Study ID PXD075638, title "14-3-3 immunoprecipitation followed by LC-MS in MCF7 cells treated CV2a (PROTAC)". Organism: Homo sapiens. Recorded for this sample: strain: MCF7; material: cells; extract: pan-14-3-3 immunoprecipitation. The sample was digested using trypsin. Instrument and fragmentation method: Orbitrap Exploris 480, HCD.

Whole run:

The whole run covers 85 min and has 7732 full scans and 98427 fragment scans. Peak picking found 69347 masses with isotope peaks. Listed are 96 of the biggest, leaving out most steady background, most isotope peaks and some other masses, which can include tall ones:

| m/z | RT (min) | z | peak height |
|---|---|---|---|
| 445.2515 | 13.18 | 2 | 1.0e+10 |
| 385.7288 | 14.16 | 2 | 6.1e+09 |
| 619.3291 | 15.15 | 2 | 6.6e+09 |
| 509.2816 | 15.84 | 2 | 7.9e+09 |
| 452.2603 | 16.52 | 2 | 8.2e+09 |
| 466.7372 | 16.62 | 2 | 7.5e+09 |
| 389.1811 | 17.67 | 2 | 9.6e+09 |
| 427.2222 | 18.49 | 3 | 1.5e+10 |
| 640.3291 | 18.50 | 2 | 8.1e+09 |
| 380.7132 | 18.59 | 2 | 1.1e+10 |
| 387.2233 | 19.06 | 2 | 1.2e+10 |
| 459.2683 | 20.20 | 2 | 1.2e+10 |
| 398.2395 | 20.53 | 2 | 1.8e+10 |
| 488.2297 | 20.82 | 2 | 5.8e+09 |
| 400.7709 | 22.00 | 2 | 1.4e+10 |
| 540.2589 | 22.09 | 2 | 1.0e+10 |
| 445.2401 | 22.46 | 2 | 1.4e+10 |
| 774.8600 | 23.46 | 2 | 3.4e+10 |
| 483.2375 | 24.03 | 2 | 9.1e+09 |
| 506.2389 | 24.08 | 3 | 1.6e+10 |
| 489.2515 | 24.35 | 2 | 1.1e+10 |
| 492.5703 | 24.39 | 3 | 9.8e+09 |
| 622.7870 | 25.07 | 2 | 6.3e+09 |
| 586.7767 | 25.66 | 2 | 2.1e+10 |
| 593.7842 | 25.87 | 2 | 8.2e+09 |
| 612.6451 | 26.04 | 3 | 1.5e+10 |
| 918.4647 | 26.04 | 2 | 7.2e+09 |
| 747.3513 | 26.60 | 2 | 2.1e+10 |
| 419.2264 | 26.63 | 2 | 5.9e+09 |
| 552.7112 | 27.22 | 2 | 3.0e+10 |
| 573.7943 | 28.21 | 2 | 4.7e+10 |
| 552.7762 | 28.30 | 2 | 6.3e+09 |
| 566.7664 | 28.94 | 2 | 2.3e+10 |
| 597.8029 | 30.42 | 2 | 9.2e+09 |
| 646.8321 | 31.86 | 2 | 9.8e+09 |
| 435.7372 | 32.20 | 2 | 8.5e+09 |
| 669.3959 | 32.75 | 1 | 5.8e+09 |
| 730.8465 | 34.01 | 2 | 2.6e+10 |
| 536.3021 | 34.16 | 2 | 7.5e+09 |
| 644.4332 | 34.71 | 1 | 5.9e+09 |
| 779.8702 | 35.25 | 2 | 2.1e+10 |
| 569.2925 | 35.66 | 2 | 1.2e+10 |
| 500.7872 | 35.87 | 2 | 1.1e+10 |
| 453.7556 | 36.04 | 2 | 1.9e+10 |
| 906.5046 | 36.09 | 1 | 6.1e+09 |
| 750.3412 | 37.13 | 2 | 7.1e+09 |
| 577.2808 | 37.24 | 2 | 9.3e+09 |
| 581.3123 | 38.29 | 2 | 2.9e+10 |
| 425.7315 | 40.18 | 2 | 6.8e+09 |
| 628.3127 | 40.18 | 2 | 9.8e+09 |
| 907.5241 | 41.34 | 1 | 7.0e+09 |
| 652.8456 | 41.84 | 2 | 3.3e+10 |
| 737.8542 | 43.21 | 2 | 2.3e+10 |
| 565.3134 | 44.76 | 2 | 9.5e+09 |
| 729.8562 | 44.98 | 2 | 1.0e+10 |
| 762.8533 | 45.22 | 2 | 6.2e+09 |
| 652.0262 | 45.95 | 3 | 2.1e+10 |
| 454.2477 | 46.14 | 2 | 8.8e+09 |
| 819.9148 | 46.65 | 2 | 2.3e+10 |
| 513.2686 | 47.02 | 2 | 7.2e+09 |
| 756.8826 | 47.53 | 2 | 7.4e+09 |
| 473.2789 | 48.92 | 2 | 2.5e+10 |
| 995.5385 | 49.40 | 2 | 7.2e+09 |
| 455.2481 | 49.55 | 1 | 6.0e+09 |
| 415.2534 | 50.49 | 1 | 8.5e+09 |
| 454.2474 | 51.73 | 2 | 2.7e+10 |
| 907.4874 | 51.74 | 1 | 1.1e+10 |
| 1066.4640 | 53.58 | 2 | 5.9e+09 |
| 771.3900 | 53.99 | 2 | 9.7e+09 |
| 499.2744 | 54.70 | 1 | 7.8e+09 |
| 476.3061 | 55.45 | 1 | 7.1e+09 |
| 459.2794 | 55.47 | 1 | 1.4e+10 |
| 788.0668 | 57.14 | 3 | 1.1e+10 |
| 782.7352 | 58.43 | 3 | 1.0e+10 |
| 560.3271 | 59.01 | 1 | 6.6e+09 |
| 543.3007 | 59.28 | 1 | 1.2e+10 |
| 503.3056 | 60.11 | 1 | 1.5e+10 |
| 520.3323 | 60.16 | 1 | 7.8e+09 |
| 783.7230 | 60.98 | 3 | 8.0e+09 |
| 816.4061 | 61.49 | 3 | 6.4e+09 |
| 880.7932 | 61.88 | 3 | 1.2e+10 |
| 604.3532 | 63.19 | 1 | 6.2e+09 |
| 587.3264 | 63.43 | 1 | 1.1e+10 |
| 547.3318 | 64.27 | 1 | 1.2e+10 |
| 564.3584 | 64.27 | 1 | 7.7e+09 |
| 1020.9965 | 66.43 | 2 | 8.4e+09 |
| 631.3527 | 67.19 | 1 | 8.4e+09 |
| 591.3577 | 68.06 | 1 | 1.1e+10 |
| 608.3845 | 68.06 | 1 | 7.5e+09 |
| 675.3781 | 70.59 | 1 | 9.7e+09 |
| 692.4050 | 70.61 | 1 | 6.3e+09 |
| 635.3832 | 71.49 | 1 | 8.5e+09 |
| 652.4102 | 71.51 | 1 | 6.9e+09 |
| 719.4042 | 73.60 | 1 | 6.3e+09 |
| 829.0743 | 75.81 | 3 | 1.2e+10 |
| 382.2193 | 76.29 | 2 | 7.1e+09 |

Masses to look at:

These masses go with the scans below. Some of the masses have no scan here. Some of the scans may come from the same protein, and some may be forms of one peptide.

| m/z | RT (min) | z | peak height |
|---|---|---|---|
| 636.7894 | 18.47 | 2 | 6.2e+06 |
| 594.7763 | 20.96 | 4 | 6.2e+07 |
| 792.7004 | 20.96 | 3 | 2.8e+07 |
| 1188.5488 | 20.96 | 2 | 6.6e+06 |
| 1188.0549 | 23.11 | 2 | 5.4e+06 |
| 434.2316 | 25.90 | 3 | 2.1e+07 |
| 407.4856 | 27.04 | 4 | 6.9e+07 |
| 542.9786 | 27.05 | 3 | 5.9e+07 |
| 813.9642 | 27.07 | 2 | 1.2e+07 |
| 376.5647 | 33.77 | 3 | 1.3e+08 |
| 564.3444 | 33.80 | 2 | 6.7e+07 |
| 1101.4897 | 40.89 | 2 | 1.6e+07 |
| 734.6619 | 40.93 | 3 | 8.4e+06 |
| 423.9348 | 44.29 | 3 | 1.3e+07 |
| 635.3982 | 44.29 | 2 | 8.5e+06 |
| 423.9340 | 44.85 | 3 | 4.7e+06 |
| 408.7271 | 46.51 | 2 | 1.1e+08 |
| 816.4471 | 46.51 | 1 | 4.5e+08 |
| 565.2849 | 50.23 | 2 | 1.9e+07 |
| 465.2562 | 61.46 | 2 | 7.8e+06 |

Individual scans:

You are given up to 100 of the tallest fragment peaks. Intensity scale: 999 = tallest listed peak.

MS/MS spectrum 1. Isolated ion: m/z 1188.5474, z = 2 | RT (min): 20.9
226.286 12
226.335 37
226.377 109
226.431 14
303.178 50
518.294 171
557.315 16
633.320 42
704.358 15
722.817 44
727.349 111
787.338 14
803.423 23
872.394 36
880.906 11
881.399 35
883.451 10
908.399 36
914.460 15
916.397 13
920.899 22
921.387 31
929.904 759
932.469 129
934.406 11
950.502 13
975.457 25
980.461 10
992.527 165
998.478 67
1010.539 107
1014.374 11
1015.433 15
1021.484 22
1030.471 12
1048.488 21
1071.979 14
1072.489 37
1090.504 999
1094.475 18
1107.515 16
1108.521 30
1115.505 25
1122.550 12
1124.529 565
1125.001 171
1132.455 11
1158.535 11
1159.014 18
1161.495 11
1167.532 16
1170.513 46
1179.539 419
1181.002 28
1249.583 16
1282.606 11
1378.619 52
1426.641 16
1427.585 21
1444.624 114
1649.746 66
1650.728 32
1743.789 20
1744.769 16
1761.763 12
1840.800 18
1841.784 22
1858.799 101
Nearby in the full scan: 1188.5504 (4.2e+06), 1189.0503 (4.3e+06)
Top candidate: RQAQQDRDEMADEVAN[Deamidated]GNLSK
Match confidence: very high, 99%
From: Myosin-14 (MYH14, Q7Z406)
Marked peaks: y5 at 518.29, y6 at 633.32, y7 at 704.36, b12++ at 722.82, b6 at 727.35, b13++ at 787.34, y8 at 803.42, b15++ at 872.39, b7 at 883.45, y9-H2O at 914.46, b16-H2O++ at 920.90, b16-NH3++ at 921.39, b16++ at 929.90, y9 at 932.47, b8-H2O at 980.46, b8 at 998.48, b18++ at 1015.43, y10-NH3 at 1030.47, b19++ at 1071.98, b20++ at 1115.51, parent-H2O++ at 1179.54, y12 at 1249.58, y13 at 1378.62, b12 at 1444.62, y15 at 1649.75, b15 at 1743.79, b16-H2O at 1840.80, b16-NH3 at 1841.78, b16 at 1858.80

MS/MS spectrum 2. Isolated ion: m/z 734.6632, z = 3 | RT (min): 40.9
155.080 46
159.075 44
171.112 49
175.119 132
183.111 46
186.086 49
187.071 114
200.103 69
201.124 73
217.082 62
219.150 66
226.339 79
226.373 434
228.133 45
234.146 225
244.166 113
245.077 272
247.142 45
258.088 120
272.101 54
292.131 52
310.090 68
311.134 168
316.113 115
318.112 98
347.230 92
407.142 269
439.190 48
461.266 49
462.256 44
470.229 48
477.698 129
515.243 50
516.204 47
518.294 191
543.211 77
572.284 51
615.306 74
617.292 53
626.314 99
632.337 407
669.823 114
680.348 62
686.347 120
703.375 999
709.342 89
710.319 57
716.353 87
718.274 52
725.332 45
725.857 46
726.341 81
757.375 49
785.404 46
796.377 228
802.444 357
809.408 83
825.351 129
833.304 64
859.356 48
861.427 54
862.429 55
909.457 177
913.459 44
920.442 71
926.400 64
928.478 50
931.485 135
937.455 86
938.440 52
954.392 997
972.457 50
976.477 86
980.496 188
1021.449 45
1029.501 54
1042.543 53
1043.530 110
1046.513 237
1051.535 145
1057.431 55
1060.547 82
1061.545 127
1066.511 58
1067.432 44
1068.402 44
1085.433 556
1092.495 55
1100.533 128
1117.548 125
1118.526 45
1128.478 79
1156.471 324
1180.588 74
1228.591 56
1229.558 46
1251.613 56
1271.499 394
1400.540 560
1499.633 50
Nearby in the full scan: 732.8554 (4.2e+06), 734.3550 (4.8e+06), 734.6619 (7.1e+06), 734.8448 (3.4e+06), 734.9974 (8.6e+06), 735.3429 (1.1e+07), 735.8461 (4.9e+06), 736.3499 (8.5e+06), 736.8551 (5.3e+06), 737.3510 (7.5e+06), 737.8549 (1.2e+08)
Top candidate: [Gln->pyro-Glu]-QAQQDRDEMADEVANGNLSK
Match confidence: very high, 99%
From: Myosin-14 (MYH14, Q7Z406)
Marked peaks: a2 at 155.08, internal-AD-CO at 159.08, internal-VA at 171.11, internal-LS-H2O at 183.11, internal-AN at 186.09, internal-AD at 187.07, internal-AQ at 200.10, internal-LS at 201.12, internal-DE-CO at 217.08, internal-NL at 228.13, y2 at 234.15, internal-DE at 245.08, b3 at 311.13, internal-ADE at 316.11, internal-MAD at 318.11, y3 at 347.23, b4 at 439.19, b8++ at 477.70, y10-NH3++ at 515.24, internal-DRDE at 516.20, y5 at 518.29, y6-NH3 at 615.31, y6 at 632.34, y7-NH3 at 686.35, y7 at 703.38, b6 at 710.32, y8 at 802.44, b7 at 825.35, a8 at 926.40, y9 at 931.49, b8 at 954.39, y10 at 1046.51, a9 at 1057.43, b9-H2O at 1067.43, b9-NH3 at 1068.40, b9 at 1085.43, y11-NH3 at 1100.53, y11 at 1117.55, a10 at 1128.48, b10 at 1156.47, b11 at 1271.50, b12 at 1400.54

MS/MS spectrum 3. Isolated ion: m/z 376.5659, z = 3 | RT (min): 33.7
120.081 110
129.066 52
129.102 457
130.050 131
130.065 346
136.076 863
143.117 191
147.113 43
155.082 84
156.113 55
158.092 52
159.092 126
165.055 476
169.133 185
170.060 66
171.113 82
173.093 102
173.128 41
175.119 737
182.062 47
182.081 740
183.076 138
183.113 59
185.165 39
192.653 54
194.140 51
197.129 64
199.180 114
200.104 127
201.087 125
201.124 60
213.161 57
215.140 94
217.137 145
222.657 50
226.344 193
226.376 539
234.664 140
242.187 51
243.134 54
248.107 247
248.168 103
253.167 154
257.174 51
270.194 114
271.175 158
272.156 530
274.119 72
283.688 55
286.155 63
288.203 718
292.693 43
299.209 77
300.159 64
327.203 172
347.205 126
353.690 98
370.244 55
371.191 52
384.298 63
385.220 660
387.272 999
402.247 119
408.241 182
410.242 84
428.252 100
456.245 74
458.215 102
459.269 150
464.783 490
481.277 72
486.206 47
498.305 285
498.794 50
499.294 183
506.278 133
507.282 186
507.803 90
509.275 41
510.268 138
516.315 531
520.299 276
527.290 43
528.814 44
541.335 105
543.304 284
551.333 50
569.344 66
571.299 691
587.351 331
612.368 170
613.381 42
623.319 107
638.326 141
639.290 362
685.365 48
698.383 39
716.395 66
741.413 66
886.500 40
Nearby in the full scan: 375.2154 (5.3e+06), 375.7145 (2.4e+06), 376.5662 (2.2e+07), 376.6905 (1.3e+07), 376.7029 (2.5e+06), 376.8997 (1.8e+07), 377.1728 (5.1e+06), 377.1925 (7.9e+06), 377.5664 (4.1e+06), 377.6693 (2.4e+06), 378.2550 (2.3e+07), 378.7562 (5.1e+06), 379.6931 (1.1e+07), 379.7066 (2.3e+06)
Top candidate: LKGLEAEVLR
Match confidence: very high, 99%
From: Myosin-14 (MYH14, Q7Z406)
Marked peaks: y1-NH3 at 158.09, y1 at 175.12, y3++ at 194.14, b2 at 242.19, y2-H2O at 270.19, b5++ at 271.18, y2 at 288.20, b3 at 299.21, y3-NH3 at 370.24, internal-GLEA at 371.19, y3 at 387.27, internal-KGLE at 428.25, y4-H2O at 498.31, y9-H2O++ at 498.79, y9++ at 507.80, y4 at 516.32, b5 at 541.34, y5-H2O at 569.34, y5 at 587.35, b6 at 612.37, y6-H2O at 698.38, y6 at 716.40, b7 at 741.41, y8 at 886.50

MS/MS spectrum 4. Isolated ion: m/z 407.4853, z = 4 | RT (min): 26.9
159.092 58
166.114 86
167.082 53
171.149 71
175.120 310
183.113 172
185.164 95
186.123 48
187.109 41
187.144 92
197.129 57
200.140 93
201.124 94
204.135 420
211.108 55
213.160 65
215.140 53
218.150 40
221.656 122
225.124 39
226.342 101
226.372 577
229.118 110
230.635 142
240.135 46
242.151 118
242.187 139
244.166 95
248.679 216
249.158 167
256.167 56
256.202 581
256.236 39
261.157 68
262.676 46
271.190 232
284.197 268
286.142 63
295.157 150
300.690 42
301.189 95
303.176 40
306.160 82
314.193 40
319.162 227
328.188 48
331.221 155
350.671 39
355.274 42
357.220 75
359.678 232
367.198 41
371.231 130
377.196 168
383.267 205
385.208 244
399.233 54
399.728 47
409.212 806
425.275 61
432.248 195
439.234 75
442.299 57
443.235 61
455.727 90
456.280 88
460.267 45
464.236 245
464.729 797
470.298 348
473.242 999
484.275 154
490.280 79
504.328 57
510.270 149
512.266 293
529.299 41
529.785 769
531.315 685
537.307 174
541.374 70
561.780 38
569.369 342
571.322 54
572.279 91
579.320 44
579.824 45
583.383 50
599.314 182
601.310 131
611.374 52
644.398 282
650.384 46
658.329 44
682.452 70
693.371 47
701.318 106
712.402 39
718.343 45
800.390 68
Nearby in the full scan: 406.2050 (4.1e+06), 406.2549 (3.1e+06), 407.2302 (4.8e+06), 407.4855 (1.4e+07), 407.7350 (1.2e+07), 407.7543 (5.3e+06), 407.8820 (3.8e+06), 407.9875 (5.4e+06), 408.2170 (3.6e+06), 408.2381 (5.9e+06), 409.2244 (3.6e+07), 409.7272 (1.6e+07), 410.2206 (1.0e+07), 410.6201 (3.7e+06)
Top candidate: LKEVVLQVEEERR
Match confidence: very high, 99%
From: Myosin-14 (MYH14, Q7Z406)
Marked peaks: y2++ at 166.11, y1 at 175.12, internal-VL-CO at 185.16, internal-EV-CO at 201.12, internal-EV-H2O at 211.11, internal-VL at 213.16, internal-EV at 229.12, y3++ at 230.64, internal-LQ at 242.15, b2 at 242.19, y4++ at 295.16, y2-NH3 at 314.19, internal-EVV at 328.19, y2 at 331.22, y5-H2O++ at 350.67, y5++ at 359.68, b3 at 371.23, y6++ at 409.21, y3-NH3 at 443.24, internal-KEVV at 456.28, y3 at 460.27, y7-H2O++ at 464.24, y7-NH3++ at 464.73, b4 at 470.30, y7++ at 473.24, y8++ at 529.79, a5 at 541.37, b5 at 569.37, y4-NH3 at 572.28, y9++ at 579.32, y9++ M+1 at 579.82, b6 at 682.45, y11++ at 693.37, y5-NH3 at 701.32, y5 at 718.34, y6-NH3 at 800.39

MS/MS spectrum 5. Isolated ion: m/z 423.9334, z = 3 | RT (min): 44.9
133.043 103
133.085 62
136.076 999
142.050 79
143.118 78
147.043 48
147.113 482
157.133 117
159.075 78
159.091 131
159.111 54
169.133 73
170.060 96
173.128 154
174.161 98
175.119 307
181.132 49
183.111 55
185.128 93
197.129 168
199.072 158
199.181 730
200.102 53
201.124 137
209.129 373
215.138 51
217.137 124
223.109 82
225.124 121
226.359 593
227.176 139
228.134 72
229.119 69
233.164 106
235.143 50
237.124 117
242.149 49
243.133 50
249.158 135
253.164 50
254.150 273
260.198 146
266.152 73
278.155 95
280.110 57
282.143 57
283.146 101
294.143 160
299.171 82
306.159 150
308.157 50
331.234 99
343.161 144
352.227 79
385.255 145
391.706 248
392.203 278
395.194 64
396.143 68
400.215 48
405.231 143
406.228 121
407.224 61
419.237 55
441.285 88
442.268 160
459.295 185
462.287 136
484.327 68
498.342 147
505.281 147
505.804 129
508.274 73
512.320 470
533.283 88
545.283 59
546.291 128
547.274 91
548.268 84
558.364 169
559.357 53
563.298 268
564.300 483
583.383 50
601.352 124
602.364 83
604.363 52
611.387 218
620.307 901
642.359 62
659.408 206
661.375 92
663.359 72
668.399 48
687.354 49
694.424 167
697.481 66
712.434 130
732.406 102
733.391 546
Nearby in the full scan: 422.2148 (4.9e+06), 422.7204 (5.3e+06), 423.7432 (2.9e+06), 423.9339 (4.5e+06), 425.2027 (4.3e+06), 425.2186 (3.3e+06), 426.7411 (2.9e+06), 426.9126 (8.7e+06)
Top candidate: LRLEVTVQALK
Match confidence: very high, 99%
From: Myosin-14 (MYH14, Q7Z406)
Marked peaks: y1 at 147.11, b2-NH3 at 253.16, y2 at 260.20, y3 at 331.23, y4-H2O at 441.29, y4-NH3 at 442.27, y4 at 459.30, a4 at 484.33, b9++ at 505.80, b4 at 512.32, y5 at 558.36, b5 at 611.39, y6 at 659.41, b6-H2O at 694.42, b6 at 712.43

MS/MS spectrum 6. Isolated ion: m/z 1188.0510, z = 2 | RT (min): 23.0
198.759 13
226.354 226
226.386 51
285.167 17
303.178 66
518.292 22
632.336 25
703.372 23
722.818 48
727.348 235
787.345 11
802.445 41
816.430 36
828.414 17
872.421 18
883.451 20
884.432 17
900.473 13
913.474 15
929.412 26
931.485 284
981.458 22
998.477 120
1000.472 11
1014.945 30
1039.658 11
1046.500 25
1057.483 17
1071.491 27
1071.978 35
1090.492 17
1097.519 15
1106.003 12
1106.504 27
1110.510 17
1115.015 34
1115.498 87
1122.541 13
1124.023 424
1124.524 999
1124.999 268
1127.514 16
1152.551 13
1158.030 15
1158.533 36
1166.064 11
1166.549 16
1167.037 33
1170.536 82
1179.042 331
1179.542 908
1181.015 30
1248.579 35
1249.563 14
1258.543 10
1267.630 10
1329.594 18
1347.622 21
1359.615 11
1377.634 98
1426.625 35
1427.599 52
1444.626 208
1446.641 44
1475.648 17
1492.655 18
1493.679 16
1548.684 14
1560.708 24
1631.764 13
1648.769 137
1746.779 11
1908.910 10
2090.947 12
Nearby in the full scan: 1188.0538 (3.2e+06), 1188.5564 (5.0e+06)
Relative to scan 1, the neutral mass is about 0.99 Da lighter. Recurring here: that scan's b6, b7, b8, b12, b12++, b13++ and y5. Moved by the same mass, divided by the ion's charge: scan 1's b16++ to 929.41, b18++ to 1014.95, b19++ to 1071.49, b20++ to 1115.02, y6 to 632.34.
Top candidate: RQAQQDRDEMADEVANGNLSK
Match confidence: very high, 99%
From: Myosin-14 (MYH14, Q7Z406)
Marked peaks: b2 at 285.17, y5 at 518.29, y6 at 632.34, y7 at 703.37, b12++ at 722.82, b6 at 727.35, b13++ at 787.35, y8 at 802.45, b7 at 883.45, y9-H2O at 913.47, b16++ at 929.41, y9 at 931.49, b8-NH3 at 981.46, b8 at 998.48, b18++ at 1014.95, y10 at 1046.50, b19++ at 1071.49, b20-H2O++ at 1106.00, b20-NH3++ at 1106.50, b9-NH3 at 1110.51, b20++ at 1115.02, b9 at 1127.51, parent-H2O++ at 1179.04, parent-NH3++ at 1179.54, y12 at 1248.58, b10 at 1258.54, b11 at 1329.59, y13-H2O at 1359.62, y13 at 1377.63, b12-H2O at 1426.63, b12-NH3 at 1427.60, b12 at 1444.63, y14-NH3 at 1475.65, y14 at 1492.66, y15 at 1648.77, y16-NH3 at 1746.78, y19 at 2090.95

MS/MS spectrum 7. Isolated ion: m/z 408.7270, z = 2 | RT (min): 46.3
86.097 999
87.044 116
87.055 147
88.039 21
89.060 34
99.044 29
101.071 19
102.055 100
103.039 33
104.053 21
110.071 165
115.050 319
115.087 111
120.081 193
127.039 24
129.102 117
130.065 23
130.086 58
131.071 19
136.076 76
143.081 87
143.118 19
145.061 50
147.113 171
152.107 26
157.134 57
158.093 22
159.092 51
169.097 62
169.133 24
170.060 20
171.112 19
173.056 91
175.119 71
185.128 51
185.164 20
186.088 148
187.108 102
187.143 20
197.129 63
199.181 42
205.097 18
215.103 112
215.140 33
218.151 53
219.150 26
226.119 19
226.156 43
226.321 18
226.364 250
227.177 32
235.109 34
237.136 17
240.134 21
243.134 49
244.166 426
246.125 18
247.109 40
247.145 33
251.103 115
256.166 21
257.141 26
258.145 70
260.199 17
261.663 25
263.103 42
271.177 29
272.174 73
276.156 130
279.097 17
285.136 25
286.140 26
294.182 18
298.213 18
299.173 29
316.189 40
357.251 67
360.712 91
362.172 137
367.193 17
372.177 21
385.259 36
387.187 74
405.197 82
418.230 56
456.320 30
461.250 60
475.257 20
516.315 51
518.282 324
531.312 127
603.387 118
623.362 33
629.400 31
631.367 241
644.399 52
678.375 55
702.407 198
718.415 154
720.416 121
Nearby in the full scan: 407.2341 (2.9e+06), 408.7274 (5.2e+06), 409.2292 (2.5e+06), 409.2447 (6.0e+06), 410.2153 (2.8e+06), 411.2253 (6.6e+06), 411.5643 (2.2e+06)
Top candidate: [Carbamyl]-AAILEEK
Match confidence: high, 85%
From: Myosin-14 (MYH14, Q7Z406) (or a close relative)
Marked peaks: immonium L/I at 86.10, a1 at 87.06, immonium E at 102.06, b1 at 115.05, y1-H2O at 129.10, y1-NH3 at 130.09, y1 at 147.11, a2 at 158.09, b2 at 186.09, y2-H2O at 258.15, a3 at 271.18, y2 at 276.16, internal-AIL at 298.21, b3 at 299.17, y5++ at 316.19, internal-LEE at 372.18, y3-H2O at 387.19, y3 at 405.20, y4 at 518.28, y5 at 631.37, y6 at 702.41

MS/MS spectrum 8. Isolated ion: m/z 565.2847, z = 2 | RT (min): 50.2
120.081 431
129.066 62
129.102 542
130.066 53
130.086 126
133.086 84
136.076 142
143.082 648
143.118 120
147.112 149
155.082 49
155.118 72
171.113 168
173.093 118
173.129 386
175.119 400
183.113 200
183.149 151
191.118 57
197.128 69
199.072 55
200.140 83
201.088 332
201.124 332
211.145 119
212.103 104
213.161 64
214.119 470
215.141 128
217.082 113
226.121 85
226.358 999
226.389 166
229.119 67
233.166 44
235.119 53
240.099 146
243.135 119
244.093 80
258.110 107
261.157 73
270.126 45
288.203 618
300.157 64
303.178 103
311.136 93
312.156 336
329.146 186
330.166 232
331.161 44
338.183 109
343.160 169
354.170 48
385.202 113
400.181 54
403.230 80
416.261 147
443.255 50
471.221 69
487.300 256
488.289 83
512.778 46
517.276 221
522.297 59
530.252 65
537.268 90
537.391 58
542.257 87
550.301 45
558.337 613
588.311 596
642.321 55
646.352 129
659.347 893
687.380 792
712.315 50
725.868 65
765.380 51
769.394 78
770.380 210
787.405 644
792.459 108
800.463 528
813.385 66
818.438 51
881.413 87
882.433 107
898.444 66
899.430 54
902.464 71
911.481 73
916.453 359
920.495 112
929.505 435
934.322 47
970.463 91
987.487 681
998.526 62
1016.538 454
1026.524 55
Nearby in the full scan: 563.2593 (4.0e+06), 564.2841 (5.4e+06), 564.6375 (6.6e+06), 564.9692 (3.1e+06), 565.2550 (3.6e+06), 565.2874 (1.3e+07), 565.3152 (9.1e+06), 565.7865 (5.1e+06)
Top candidate: [Carbamyl]-VAEQAANDLR
Match confidence: high, 90%
From: Myosin-14 (MYH14, Q7Z406)
Marked peaks: b1 at 143.08, y1 at 175.12, b2 at 214.12, y2 at 288.20, internal-AEQ-H2O at 311.14, internal-AEQ at 329.15, b3 at 343.16, y7-H2O++ at 385.20, internal-AEQA at 400.18, y3 at 403.23, b4 at 471.22, y4 at 517.28, b5 at 542.26, y5 at 588.31, y6-NH3 at 642.32, y6 at 659.35, y7-H2O at 769.39, y7-NH3 at 770.38, y7 at 787.41, y8-H2O at 898.44, y8-NH3 at 899.43, y8 at 916.45, y9-NH3 at 970.46, y9 at 987.49

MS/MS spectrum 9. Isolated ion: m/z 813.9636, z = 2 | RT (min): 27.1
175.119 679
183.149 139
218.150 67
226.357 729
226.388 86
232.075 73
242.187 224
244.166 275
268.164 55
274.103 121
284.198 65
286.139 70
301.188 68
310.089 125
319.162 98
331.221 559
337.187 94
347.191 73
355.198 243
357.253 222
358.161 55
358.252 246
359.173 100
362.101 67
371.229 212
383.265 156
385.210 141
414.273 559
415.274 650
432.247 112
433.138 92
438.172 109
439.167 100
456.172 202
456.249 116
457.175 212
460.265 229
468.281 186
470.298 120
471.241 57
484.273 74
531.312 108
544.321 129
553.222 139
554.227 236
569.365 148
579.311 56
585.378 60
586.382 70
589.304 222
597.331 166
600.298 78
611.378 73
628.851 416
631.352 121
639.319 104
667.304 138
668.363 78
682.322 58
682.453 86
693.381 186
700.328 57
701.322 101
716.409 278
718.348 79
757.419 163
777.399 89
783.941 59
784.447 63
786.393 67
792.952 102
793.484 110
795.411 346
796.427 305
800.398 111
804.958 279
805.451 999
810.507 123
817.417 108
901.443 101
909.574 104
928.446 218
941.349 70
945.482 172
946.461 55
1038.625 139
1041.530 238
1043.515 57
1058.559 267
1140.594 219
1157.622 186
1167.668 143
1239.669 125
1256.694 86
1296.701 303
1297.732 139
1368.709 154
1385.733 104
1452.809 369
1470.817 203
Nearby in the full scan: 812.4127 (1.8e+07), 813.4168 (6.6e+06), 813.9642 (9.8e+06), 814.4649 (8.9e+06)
Same neutral mass as scan 4, at another charge and at about the same time. The peaks in common include that scan's b5, b6, y1, y2, y3, y5, y9++ and y11++.
Top candidate: LKEVVLQVEEERR
Match confidence: very high, 99%
From: Myosin-14 (MYH14, Q7Z406)
Marked peaks: y1 at 175.12, b2 at 242.19, y2 at 331.22, internal-VEE at 358.16, b3 at 371.23, y3 at 460.27, b4 at 470.30, b5 at 569.37, y9++ at 579.31, y4 at 589.30, y10++ at 628.85, b6 at 682.45, y11++ at 693.38, y5-H2O at 700.33, y5-NH3 at 701.32, y5 at 718.35, y12++ at 757.42, b7-NH3 at 793.48, y6-NH3 at 800.40, parent-H2O++ at 804.96, parent-NH3++ at 805.45, b7 at 810.51, y6 at 817.42, b8 at 909.57, y7-NH3 at 928.45, y7 at 945.48, b9 at 1038.63, y8-NH3 at 1041.53, y8 at 1058.56, y9-NH3 at 1140.59, y9 at 1157.62, b10 at 1167.67, y10-NH3 at 1239.67, y10 at 1256.69, b11 at 1296.70, y11-NH3 at 1368.71, y11 at 1385.73, b12 at 1452.81

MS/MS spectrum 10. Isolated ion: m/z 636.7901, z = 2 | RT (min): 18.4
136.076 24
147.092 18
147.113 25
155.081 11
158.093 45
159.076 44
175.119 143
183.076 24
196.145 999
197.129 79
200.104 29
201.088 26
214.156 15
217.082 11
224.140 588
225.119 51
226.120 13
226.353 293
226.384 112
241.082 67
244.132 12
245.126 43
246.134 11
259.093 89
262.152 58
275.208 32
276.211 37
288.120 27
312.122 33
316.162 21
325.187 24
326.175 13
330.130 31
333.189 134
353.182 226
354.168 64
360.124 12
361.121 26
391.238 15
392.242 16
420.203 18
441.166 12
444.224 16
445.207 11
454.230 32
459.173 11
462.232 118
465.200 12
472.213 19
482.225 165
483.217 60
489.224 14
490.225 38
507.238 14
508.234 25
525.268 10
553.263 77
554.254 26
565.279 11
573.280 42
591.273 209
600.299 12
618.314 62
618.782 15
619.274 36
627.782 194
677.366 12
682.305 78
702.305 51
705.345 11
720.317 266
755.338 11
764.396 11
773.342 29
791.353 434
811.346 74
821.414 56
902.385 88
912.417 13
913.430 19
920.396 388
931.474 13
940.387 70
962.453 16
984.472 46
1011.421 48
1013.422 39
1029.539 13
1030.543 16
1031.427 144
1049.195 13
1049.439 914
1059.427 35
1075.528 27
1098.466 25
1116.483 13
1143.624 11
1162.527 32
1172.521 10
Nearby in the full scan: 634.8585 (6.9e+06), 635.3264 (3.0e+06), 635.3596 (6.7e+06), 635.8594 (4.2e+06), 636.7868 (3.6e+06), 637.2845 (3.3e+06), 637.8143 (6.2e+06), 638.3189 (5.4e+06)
Top candidate: no reliable match

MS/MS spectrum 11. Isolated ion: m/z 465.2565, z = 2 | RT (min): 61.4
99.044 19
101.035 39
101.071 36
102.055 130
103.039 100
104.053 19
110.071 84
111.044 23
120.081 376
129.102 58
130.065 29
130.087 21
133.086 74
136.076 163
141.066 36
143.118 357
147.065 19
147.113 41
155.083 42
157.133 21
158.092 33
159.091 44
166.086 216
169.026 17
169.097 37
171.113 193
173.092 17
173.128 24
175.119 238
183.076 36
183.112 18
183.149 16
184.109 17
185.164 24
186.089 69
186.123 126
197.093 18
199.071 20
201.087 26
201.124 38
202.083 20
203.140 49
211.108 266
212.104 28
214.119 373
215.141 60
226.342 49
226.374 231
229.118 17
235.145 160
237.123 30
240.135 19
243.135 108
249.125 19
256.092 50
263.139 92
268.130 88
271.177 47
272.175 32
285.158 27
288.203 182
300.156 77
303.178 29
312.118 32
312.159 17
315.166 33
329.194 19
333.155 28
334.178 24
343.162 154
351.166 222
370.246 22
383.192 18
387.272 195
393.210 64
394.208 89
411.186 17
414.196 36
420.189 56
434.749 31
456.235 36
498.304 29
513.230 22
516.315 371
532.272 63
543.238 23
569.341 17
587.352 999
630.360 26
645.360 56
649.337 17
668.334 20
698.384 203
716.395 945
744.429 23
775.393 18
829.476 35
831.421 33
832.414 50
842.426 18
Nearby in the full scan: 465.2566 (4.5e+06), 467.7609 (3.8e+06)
Against scan 3, this peptide measures about 198.18 Da lighter. Shared peaks include that scan's y1, y2, y3, y4, y5 and y6. Moved by the same mass: scan 3's b3 to 101.04 (b1 here), b5 to 343.16 (b3 here), b6 to 414.20 (b4 here), b7 to 543.24 (b5 here).
Top candidate: [Carbamyl]-GLEAEVLR
Match confidence: high, 90%
From: Myosin-14 (MYH14, Q7Z406)
Marked peaks: b1 at 101.04, immonium E at 102.06, y1-NH3 at 158.09, internal-EA-CO at 173.09, y1 at 175.12, internal-EA-H2O at 183.08, a2 at 186.12, internal-EA at 201.09, internal-EV-CO at 201.12, internal-EV-H2O at 211.11, b2 at 214.12, internal-LE-CO at 215.14, internal-EV at 229.12, internal-LE at 243.14, y2-NH3 at 271.18, y2 at 288.20, internal-AEV at 300.16, a3 at 315.17, b3 at 343.16, y3-NH3 at 370.25, y3 at 387.27, b4 at 414.20, y4-H2O at 498.30, y4 at 516.32, b5 at 543.24, y5-H2O at 569.34, y5 at 587.35, y6-H2O at 698.38, y6 at 716.40, y7 at 829.48

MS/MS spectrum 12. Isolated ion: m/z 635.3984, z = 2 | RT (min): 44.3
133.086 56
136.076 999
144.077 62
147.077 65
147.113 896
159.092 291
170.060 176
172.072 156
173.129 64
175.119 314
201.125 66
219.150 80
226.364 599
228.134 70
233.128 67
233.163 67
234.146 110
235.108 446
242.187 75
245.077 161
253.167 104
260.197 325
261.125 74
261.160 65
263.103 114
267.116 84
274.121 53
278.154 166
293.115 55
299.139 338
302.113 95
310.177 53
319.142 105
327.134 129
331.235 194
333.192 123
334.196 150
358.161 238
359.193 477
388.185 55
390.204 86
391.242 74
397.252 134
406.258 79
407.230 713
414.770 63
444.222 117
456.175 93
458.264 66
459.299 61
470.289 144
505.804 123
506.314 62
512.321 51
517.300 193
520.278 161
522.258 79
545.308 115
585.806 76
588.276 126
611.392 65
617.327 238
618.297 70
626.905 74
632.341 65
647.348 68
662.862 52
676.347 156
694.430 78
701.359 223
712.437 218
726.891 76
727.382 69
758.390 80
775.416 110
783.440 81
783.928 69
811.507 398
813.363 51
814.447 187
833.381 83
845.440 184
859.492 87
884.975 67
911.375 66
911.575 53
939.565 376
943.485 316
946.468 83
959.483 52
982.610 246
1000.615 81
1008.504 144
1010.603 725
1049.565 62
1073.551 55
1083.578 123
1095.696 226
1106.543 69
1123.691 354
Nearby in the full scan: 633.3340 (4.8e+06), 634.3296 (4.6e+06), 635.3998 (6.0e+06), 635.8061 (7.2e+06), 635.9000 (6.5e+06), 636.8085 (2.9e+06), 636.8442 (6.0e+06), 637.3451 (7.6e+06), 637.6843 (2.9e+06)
Same neutral mass as scan 5, in a different charge state. Recurring here: that scan's b4, b5, b6, b9++, y1, y2, y3 and y4.
Top candidate: LRLEVTVQALK
Match confidence: very high, 99%
From: Myosin-14 (MYH14, Q7Z406)
Marked peaks: y1 at 147.11, y2-H2O at 242.19, b2-NH3 at 253.17, y2 at 260.20, y3 at 331.24, b7-H2O++ at 397.25, b7++ at 406.26, y4 at 459.30, b8++ at 470.29, b9++ at 505.80, b4 at 512.32, b5 at 611.39, b6-H2O at 694.43, b6 at 712.44, b7 at 811.51, a8 at 911.58, b8 at 939.57, y9-H2O at 982.61, y9 at 1000.62, b9 at 1010.60, a10 at 1095.70, b10 at 1123.69
Apparently also in the isolation window: DFYSSNVVPDK (2+, m/z 635.80): b2 at 263.10, y3 at 359.19, y4 at 458.26, y8 at 845.44, y9 at 1008.50

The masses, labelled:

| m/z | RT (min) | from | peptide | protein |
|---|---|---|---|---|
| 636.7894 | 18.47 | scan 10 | not assigned | - |
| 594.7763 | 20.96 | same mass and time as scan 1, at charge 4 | RQAQQDRDEMADEVAN[Deamidated]GNLSK | MYH14 |
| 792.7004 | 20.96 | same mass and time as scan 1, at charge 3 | RQAQQDRDEMADEVAN[Deamidated]GNLSK | MYH14 |
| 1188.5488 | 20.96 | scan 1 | RQAQQDRDEMADEVAN[Deamidated]GNLSK | MYH14 |
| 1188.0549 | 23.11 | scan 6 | RQAQQDRDEMADEVANGNLSK | MYH14 |
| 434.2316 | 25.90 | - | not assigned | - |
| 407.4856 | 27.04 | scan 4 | LKEVVLQVEEERR | MYH14 |
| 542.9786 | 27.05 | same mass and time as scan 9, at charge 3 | LKEVVLQVEEERR | MYH14 |
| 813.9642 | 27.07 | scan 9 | LKEVVLQVEEERR | MYH14 |
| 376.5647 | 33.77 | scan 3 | LKGLEAEVLR | MYH14 |
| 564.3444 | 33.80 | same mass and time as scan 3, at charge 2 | LKGLEAEVLR | MYH14 |
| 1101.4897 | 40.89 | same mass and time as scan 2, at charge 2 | [Gln->pyro-Glu]-QAQQDRDEMADEVANGNLSK | MYH14 |
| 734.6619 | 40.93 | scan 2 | [Gln->pyro-Glu]-QAQQDRDEMADEVANGNLSK | MYH14 |
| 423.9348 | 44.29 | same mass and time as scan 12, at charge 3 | LRLEVTVQALK | MYH14 |
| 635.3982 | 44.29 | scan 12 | LRLEVTVQALK | MYH14 |
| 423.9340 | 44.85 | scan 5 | LRLEVTVQALK | MYH14 |
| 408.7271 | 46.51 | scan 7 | [Carbamyl]-AAILEEK | MYH14 (or a close relative) |
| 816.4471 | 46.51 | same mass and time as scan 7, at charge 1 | [Carbamyl]-AAILEEK | MYH14 (or a close relative) |
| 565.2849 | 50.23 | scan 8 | [Carbamyl]-VAEQAANDLR | MYH14 |
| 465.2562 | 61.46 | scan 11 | [Carbamyl]-GLEAEVLR | MYH14 |

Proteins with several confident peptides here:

- Scans 1, 2, 3, 4, 5, 6, 7, 8, 9, 11 and 12: 8 peptides of Myosin-14 (MYH14, Q7Z406). These scans cover residues 1553-1562, 1580-1590, 1699-1708, 1721-1748 and 1868-1880 of its 1995 residues. 1 of the peptides could also come from a close relative.